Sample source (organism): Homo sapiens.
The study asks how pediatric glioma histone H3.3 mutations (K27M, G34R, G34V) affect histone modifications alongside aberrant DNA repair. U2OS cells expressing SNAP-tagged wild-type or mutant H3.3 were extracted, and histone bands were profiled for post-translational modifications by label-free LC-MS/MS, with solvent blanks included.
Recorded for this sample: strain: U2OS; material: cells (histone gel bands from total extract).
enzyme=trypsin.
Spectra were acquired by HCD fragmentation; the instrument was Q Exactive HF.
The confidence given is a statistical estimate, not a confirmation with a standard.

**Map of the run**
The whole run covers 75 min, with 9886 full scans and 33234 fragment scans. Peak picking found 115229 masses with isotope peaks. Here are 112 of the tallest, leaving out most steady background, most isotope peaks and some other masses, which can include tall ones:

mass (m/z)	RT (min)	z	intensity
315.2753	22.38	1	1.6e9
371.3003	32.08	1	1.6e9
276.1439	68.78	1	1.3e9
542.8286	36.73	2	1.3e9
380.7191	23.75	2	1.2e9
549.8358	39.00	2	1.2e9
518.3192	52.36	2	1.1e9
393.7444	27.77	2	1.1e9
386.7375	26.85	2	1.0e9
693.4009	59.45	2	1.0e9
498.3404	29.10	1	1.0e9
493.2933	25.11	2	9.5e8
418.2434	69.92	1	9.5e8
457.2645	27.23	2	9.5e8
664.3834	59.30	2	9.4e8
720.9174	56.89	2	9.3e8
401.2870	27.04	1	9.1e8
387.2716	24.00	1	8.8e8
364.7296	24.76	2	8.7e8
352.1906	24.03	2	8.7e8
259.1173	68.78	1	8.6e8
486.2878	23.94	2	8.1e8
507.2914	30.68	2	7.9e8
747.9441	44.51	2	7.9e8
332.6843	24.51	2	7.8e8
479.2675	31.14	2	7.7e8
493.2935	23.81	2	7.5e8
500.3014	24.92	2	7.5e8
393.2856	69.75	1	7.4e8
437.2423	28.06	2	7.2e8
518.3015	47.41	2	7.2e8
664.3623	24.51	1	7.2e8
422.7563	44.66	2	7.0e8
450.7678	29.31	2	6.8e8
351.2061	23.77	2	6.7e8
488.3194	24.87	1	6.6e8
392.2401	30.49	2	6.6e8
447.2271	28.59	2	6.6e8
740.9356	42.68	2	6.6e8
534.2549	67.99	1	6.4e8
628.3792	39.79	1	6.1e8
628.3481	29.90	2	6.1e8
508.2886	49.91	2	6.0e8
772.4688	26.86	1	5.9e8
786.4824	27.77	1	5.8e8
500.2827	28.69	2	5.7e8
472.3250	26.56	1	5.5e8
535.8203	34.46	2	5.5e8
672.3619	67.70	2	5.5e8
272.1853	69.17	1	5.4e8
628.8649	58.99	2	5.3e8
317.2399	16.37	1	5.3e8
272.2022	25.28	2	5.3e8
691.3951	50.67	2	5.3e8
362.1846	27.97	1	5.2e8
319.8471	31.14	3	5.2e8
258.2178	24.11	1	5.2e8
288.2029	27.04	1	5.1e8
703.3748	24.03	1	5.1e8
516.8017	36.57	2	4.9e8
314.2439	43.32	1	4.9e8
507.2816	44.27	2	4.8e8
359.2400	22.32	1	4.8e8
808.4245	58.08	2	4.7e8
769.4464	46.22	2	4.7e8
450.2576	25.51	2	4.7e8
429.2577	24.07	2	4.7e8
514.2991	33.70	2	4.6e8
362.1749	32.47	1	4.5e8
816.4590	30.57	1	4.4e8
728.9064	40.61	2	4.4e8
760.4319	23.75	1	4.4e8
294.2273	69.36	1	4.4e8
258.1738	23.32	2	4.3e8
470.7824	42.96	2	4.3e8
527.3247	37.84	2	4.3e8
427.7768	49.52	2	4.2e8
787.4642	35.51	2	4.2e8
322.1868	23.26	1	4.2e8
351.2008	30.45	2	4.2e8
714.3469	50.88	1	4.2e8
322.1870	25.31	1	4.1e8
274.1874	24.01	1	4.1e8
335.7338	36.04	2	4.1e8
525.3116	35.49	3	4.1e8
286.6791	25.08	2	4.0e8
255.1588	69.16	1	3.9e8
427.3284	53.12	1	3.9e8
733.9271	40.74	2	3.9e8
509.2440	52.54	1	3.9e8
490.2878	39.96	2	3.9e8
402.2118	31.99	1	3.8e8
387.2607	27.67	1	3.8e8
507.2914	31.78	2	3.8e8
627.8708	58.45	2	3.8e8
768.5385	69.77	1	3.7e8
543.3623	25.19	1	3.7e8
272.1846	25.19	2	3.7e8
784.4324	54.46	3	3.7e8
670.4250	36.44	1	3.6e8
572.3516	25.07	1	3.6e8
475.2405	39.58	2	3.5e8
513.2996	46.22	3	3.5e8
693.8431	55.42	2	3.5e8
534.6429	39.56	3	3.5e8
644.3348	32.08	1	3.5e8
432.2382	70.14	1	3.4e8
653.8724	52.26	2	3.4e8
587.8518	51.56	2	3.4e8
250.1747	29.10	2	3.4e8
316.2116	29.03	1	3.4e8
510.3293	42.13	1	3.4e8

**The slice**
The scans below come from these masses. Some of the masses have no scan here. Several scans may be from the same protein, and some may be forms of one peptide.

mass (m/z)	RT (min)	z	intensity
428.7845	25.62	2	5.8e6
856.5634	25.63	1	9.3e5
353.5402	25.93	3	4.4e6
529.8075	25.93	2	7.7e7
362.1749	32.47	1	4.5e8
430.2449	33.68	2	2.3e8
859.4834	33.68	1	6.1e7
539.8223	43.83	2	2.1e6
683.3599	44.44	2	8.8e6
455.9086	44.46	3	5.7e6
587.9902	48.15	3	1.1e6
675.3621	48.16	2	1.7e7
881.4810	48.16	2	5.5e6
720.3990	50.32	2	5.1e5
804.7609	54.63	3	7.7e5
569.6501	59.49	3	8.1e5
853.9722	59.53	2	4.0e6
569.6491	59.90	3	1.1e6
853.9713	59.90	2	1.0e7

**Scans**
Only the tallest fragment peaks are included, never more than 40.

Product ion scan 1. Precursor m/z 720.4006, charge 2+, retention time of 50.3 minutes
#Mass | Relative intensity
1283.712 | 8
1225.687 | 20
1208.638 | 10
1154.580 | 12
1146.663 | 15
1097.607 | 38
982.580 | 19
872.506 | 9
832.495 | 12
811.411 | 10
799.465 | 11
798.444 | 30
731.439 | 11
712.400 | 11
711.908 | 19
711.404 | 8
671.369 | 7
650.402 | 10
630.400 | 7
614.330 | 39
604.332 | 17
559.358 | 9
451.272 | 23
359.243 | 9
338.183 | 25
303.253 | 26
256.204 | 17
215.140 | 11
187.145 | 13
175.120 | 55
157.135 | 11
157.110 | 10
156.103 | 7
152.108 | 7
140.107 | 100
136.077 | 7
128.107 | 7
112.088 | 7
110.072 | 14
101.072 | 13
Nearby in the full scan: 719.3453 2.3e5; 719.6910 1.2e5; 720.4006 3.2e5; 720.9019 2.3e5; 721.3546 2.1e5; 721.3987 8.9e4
Peak identities:
175.120 y1
338.183 y2
451.272 y3
614.330 y4
798.444 y5
982.580 y6
1097.607 y7
1225.687 y8
215.140 b2
157.110 y1-18
1208.638 y8-17
604.332 y8-18^2
187.145 a2
711.404 parent-18^2
101.072 imm. Q
112.088 imm. R-17
136.077 imm. Y
Best hit: LTQDK[+56.0262]K[+56.0262]YLYR, very likely
From: LanC-like protein 2 (LANCL2, Q9NS86)

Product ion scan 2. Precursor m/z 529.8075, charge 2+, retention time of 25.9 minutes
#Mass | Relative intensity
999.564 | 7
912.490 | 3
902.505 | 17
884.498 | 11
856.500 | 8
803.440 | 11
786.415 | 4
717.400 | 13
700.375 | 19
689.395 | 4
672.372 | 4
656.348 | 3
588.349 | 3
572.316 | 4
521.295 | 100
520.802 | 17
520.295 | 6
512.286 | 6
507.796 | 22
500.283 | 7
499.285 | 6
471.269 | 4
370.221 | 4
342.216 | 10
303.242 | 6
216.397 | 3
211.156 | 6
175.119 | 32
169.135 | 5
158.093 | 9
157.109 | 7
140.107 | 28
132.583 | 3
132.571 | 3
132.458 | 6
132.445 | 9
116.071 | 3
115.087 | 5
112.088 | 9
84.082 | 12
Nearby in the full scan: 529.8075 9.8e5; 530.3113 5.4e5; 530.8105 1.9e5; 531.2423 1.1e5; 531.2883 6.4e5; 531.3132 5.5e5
Peak identities:
175.119 y1
588.349 y4
689.395 y5
803.440 y6
902.505 y7
370.221 b3
471.269 b4
572.316 b5
700.375 b6
884.498 b7
157.109 y1-18
158.093 y1-17
342.216 y2-17
672.372 y5-17
786.415 y6-17
856.500 a7
520.802 parent-18^2
521.295 parent-17^2
112.088 imm. R-17
Best hit: RVNTTQK[+56.0262]R, very likely
From: Large ribosomal subunit protein uL4 (RPL4, P36578)

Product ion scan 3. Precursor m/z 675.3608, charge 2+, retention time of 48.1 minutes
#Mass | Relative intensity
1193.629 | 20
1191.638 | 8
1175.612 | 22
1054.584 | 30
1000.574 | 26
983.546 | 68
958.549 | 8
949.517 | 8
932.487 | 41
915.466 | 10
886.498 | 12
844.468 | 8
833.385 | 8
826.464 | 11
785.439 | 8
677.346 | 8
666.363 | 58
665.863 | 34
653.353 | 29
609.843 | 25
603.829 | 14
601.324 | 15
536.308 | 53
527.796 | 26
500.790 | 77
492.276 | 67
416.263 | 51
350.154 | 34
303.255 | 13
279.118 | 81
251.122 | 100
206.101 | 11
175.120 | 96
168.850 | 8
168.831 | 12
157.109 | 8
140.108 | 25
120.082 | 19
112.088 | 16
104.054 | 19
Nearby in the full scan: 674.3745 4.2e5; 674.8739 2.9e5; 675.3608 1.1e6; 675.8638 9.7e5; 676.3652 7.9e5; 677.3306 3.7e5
Peak identities:
175.120 y1
1000.574 y7
500.790 y7^2
536.308 y8^2
609.843 y9^2
279.118 b2
350.154 b3
1175.612 b9
157.109 y1-18
601.324 y4-17
785.439 y5-17
886.498 y6-17
983.546 y7-17
492.276 y7-17^2
1054.584 y8-17
527.796 y8-17^2
251.122 a2
666.363 parent-18^2
826.464 internal-PTK[+56.0262]TWR
104.054 imm. M
112.088 imm. R-17
120.082 imm. F
Best hit: MFAPTK[+56.0262]TWRR, toss-up
From: Large ribosomal subunit protein uL4 (RPL4, P36578), if the peptide is right

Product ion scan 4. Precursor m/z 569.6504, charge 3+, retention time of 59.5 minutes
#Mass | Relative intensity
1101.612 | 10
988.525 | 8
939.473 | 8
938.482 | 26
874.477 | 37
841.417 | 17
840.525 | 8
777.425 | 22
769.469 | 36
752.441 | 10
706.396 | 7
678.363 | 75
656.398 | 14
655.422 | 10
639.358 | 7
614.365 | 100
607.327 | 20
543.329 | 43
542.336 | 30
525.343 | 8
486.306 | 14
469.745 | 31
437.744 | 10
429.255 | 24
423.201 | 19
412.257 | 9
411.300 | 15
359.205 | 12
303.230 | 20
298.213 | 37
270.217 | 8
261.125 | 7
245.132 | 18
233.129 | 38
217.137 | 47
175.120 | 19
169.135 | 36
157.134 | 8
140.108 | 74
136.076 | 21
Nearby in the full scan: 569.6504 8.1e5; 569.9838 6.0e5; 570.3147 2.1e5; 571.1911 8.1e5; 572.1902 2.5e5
Peak identities:
175.120 y1
423.201 y3
607.327 y4
678.363 y5
841.417 y6
938.482 y7
469.745 y7^2
245.132 b2
542.336 b4
655.422 b5
769.469 b6
359.205 y3-64
543.329 y4-64
614.365 y5-64
777.425 y6-64
874.477 y7-64
437.744 y7-64^2
988.525 y8-64
1101.612 y9-64
752.441 b6-17
217.137 a2
411.300 internal-LK[+56.0262]L
412.257 internal-K[+56.0262]LN
429.255 internal-MLK[+56.0262]
525.343 internal-LK[+56.0262]LN
136.076 imm. Y
Best hit: IMLK[+56.0262]LNPYAK[+56.0262]TM[+15.9949]R, likely
From: Large ribosomal subunit protein uL4 (RPL4, P36578), if the peptide is right

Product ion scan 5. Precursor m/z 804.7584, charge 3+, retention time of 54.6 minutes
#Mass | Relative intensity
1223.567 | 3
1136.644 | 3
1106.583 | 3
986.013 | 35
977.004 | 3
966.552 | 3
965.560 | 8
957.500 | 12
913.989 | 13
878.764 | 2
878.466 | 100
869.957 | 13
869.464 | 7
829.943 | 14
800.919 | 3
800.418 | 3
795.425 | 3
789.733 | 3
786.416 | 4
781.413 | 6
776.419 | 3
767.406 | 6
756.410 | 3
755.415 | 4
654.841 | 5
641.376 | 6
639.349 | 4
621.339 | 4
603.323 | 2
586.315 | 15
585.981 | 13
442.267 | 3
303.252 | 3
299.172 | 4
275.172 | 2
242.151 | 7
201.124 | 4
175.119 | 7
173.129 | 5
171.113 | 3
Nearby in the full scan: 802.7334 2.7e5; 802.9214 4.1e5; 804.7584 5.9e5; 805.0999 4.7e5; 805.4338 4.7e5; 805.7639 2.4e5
Peak identities:
175.119 y1
654.841 y11^2
781.413 y14^2
829.943 y15^2
878.466 y16^2
913.989 y17^2
957.500 y18^2
986.013 y19^2
1106.583 y21^2
201.124 b2
442.267 b4
586.315 b6
869.464 y16-18^2
869.957 y16-17^2
977.004 y19-18^2
639.349 b7-18
173.129 a2
171.113 internal-LG
242.151 internal-GK[+56.0262]
299.172 internal-GK[+56.0262]G
Best hit: SLGK[+56.0262]GSAPPGPVPEGSIRIYSMR, toss-up
From: Glutathione S-transferase omega-1 (GSTO1, P78417), if the peptide is right

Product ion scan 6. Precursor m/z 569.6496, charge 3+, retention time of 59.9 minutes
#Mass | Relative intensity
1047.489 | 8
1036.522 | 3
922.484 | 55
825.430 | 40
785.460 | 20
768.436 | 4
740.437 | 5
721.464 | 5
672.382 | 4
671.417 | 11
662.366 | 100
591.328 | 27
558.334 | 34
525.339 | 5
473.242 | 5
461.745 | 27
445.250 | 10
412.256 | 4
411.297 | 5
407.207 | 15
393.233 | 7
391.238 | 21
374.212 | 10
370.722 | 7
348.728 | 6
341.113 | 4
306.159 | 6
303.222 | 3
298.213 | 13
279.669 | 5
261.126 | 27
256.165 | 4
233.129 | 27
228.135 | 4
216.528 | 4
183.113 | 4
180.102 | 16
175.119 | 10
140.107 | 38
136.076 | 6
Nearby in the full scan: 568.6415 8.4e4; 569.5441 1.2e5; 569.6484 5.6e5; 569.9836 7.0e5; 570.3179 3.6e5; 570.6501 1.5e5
Peak identities:
175.119 y1
306.159 y2
407.207 y3
591.328 y4
662.366 y5
825.430 y6
922.484 y7
461.745 y7^2
1036.522 y8
445.250 y10^3
261.126 b2
374.212 b3
558.334 b4
279.669 b4^2
671.417 b5
785.460 b6
393.233 b6^2
721.464 b6-64
768.436 b6-17
233.129 a2
228.135 internal-LN
256.165 internal-AK[+56.0262]
298.213 internal-LK[+56.0262]
411.297 internal-LK[+56.0262]L
412.256 internal-K[+56.0262]LN
525.339 internal-LK[+56.0262]LN
136.076 imm. Y
Best hit: IM[+15.9949]LK[+56.0262]LNPYAK[+56.0262]TMR, very likely
From: Large ribosomal subunit protein uL4 (RPL4, P36578)

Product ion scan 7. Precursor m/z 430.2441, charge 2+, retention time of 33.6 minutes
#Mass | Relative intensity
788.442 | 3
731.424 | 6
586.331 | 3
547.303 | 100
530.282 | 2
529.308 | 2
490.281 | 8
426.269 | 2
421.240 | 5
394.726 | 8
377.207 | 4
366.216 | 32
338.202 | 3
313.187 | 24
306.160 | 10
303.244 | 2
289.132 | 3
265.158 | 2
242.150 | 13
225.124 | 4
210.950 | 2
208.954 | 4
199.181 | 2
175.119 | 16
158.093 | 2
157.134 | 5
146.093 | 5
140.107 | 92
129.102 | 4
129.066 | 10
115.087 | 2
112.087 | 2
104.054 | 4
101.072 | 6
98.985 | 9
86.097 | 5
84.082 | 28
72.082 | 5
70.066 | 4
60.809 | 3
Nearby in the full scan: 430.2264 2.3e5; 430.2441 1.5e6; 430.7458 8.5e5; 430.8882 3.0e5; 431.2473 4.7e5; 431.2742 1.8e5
Peak identities:
175.119 y1
306.160 y2
490.281 y3
547.303 y4
731.424 y5
366.216 y5^2
788.442 y6
394.726 y6^2
129.066 b2
313.187 b3
158.093 y1-17
289.132 y2-17
101.072 a2
421.240 parent-18^2
242.150 internal-GK[+56.0262]
426.269 internal-K[+56.0262]GK[+56.0262]
104.054 imm. M
112.087 imm. R-17
Best hit: AGK[+56.0262]GK[+56.0262]MR, very likely
From: Large ribosomal subunit protein uL4 (RPL4, P36578)

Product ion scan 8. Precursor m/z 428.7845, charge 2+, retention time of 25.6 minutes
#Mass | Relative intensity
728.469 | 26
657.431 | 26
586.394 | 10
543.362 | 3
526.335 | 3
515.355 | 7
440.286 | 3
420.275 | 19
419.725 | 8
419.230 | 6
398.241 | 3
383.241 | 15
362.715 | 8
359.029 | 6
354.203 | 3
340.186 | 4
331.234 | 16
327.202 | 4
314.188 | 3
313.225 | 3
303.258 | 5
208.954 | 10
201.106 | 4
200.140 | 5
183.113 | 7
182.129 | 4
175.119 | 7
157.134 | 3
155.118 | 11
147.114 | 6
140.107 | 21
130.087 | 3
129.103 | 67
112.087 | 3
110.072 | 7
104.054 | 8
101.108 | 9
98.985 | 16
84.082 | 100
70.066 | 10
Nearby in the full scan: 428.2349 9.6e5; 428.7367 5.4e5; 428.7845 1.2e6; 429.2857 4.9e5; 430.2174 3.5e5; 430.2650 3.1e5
Peak identities:
147.114 y1
331.234 y2
586.394 y5
657.431 y6
728.469 y7
200.140 b2
526.335 b6
129.103 y1-18
130.087 y1-17
313.225 y2-18
182.129 b2-18
183.113 b2-17
101.108 a1
420.275 parent-17^2
327.202 internal-AVGV
440.286 internal-VGVK[+56.0262]
84.082 imm. K-17
Best hit: KAAVGVK[+56.0262]K, very likely
From: Large ribosomal subunit protein uL4 (RPL4, P36578)

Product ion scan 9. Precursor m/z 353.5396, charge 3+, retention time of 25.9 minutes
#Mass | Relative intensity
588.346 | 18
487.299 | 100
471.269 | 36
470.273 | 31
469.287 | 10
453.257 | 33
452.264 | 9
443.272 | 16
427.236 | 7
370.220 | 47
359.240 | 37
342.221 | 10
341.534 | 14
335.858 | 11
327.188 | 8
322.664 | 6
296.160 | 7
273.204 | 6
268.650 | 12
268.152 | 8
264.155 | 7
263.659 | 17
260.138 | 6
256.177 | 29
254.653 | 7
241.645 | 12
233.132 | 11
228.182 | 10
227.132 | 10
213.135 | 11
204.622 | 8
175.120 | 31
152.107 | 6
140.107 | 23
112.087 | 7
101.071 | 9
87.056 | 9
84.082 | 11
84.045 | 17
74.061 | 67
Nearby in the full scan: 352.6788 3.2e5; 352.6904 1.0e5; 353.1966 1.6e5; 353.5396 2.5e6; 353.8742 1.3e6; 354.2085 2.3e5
The same neutral mass as scan 2, in a different charge state and at about the same time. The peaks in common include that scan's b3, b4, y1 and y4.
Peak identities:
175.120 y1
359.240 y2
487.299 y3
588.346 y4
256.177 b2
370.220 b3
471.269 b4
469.287 y3-18
470.273 y3-17
453.257 b4-18
227.132 b4-18^2
228.182 a2
342.221 a3
443.272 a4
74.061 imm. T
84.045 imm. Q-17
87.056 imm. N
101.071 imm. Q
112.087 imm. R-17
Best hit: RVNTTQK[+56.0262]R, very likely
From: Large ribosomal subunit protein uL4 (RPL4, P36578)

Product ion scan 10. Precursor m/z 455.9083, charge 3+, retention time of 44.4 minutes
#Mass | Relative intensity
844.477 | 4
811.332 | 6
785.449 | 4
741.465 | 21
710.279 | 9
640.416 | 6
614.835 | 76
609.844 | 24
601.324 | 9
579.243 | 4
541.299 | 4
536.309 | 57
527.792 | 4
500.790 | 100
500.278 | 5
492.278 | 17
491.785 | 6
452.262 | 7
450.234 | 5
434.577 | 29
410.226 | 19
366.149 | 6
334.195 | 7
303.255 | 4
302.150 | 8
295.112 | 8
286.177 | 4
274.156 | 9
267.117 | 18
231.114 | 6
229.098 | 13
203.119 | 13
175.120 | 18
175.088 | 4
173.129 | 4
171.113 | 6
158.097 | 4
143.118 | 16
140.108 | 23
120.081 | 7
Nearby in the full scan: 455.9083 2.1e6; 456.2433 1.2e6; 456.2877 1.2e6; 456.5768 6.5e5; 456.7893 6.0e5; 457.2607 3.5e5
Peak identities:
175.120 y1
452.262 y6^2
500.790 y7^2
334.195 y7^3
536.309 y8^2
609.844 y9^2
295.112 b2
366.149 b3
500.278 y3-17
601.324 y4-17
785.449 y5-17
491.785 y7-18^2
492.278 y7-17^2
527.792 y8-17^2
231.114 b2-64
302.150 b3-64
267.117 a2
434.577 parent-64^3
450.234 parent-17^3
286.177 internal-TK[+56.0262]
120.081 imm. F
Best hit: M[+15.9949]FAPTK[+56.0262]TWRR, very likely
From: Large ribosomal subunit protein uL4 (RPL4, P36578)

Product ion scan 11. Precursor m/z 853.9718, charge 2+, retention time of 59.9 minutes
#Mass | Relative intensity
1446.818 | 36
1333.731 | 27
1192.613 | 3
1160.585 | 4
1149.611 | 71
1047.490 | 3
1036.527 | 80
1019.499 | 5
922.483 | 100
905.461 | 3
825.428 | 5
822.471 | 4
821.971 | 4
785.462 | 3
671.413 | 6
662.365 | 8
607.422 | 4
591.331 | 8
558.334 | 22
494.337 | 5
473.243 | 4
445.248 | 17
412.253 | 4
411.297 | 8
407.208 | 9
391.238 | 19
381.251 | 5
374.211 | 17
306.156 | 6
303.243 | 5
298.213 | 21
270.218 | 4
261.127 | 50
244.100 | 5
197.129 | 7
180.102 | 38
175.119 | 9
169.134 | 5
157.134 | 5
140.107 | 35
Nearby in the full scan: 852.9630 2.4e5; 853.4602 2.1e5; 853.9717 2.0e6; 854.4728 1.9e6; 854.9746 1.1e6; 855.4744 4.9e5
The same neutral mass as scan 6, at another charge and at about the same time. Shared peaks include scan 6's b6, y1, y3, y4, y5, y6, y7 and y8.
Peak identities:
175.119 y1
407.208 y3
591.331 y4
662.365 y5
825.428 y6
922.483 y7
1036.527 y8
1149.611 y9
1333.731 y10
1446.818 y11
261.127 b2
374.211 b3
558.334 b4
671.413 b5
785.462 b6
905.461 y7-17
1019.499 y8-17
197.129 b2-64
494.337 b4-64
607.422 b5-64
821.971 parent-64^2
270.218 internal-LK[+56.0262]-28
298.213 internal-LK[+56.0262]
411.297 internal-LK[+56.0262]L
445.248 internal-M[+15.9949]LK[+56.0262]
822.471 parent-64^2 M+1
Best hit: IM[+15.9949]LK[+56.0262]LNPYAK[+56.0262]TMR, very likely
From: Large ribosomal subunit protein uL4 (RPL4, P36578)

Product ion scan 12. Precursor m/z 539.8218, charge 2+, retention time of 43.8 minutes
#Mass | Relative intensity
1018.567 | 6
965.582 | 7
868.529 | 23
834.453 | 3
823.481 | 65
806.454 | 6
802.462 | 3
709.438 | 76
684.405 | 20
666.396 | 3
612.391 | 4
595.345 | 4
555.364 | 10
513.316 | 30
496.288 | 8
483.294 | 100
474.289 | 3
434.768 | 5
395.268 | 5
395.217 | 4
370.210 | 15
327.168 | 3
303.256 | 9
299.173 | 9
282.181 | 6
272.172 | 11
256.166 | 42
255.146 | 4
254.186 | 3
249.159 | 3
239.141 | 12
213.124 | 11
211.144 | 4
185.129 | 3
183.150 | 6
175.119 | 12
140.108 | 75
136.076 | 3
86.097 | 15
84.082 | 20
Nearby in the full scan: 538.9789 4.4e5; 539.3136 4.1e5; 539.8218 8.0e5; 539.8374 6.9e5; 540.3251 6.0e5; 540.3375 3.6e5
Peak identities:
175.119 y1
513.316 y4
612.391 y5
709.438 y6
823.481 y7
256.166 b2
370.210 b3
496.288 y4-17
806.454 y7-17
239.141 b2-17
299.173 internal-K[+56.0262]N
86.097 imm. L/I
Best hit: AK[+56.0262]NPVPQLR, very likely
From: DNA-directed RNA polymerase II subunit GRINL1A (POLR2M, P0CAP2)

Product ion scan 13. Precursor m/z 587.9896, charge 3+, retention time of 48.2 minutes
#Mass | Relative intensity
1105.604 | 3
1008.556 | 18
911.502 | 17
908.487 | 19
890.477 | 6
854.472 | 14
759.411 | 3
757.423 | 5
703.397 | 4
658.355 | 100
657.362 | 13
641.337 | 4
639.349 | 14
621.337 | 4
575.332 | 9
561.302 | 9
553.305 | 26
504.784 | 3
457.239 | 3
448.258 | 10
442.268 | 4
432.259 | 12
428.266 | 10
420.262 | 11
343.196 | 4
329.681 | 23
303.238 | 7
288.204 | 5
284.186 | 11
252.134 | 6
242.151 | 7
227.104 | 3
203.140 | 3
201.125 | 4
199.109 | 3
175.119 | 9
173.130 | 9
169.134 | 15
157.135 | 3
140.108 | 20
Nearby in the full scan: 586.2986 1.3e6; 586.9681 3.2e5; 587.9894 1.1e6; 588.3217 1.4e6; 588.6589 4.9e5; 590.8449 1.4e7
Peak identities:
175.119 y1
288.204 y2
432.259 y4
561.302 y5
658.355 y6
329.681 y6^2
757.423 y7
854.472 y8
911.502 y9
1008.556 y10
504.784 y10^2
1105.604 y11
553.305 y11^2
201.125 b2
442.268 b4
657.362 b7
908.487 b10
641.337 y6-17
639.349 b7-18
890.477 b10-18
173.130 a2
199.109 internal-PE-28
227.104 internal-PE
242.151 internal-GK[+56.0262]
252.134 internal-PPG
448.258 internal-PPGPV
Best hit: SLGK[+56.0262]GSAPPGPVPEGSIR, very likely
From: Glutathione S-transferase omega-1 (GSTO1, P78417)

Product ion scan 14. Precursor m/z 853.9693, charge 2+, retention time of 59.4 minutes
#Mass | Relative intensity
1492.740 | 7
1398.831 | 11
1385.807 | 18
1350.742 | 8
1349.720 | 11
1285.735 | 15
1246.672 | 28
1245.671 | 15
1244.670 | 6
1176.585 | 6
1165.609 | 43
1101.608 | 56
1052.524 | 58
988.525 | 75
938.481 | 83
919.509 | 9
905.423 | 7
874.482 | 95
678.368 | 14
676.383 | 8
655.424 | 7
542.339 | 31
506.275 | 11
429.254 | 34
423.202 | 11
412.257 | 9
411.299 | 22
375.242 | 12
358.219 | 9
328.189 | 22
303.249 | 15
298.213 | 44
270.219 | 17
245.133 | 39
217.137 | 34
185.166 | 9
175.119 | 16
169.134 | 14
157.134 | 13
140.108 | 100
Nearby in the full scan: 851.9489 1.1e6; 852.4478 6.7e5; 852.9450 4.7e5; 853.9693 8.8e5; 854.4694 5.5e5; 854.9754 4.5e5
Peak identities:
175.119 y1
423.202 y3
678.368 y5
938.481 y7
1052.524 y8
1165.609 y9
1349.720 y10
245.133 b2
358.219 b3
542.339 b4
655.424 b5
874.482 y7-64
988.525 y8-64
1101.608 y9-64
1285.735 y10-64
217.137 a2
411.299 internal-LK[+56.0262]L
412.257 internal-K[+56.0262]LN
429.254 internal-MLK[+56.0262]
Best hit: IMLK[+56.0262]LNPYAK[+56.0262]TM[+15.9949]R, very likely
From: Large ribosomal subunit protein uL4 (RPL4, P36578)

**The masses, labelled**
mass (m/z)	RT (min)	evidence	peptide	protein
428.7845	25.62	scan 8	KAAVGVK[+56.0262]K	RPL4
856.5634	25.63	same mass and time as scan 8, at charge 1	KAAVGVK[+56.0262]K	RPL4
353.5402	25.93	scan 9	RVNTTQK[+56.0262]R	RPL4
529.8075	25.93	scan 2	RVNTTQK[+56.0262]R	RPL4
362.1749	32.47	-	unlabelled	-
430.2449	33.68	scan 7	AGK[+56.0262]GK[+56.0262]MR	RPL4
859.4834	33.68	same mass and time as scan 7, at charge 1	AGK[+56.0262]GK[+56.0262]MR	RPL4
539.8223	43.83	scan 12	AK[+56.0262]NPVPQLR	POLR2M
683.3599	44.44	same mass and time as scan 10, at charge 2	M[+15.9949]FAPTK[+56.0262]TWRR	RPL4
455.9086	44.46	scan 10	M[+15.9949]FAPTK[+56.0262]TWRR	RPL4
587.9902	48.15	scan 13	SLGK[+56.0262]GSAPPGPVPEGSIR	GSTO1
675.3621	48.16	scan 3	MFAPTK[+56.0262]TWRR (only a guess)	RPL4, if the peptide is right
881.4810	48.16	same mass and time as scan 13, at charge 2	SLGK[+56.0262]GSAPPGPVPEGSIR	GSTO1
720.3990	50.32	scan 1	LTQDK[+56.0262]K[+56.0262]YLYR	LANCL2
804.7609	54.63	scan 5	SLGK[+56.0262]GSAPPGPVPEGSIRIYSMR (only a guess)	GSTO1, if the peptide is right
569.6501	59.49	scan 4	IMLK[+56.0262]LNPYAK[+56.0262]TM[+15.9949]R (uncertain)	RPL4, if the peptide is right
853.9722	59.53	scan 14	IMLK[+56.0262]LNPYAK[+56.0262]TM[+15.9949]R	RPL4
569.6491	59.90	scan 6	IM[+15.9949]LK[+56.0262]LNPYAK[+56.0262]TMR	RPL4
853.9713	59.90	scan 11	IM[+15.9949]LK[+56.0262]LNPYAK[+56.0262]TMR	RPL4

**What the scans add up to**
- Scans 2, 6, 7, 8, 9, 10, 11 and 14: 5 peptides of Large ribosomal subunit protein uL4 (RPL4, P36578). These scans cover residues 101-110, 114-121, 191-197, 324-336 and 384-391 of its 427 residues. Scans 3 and 4 may belong here too.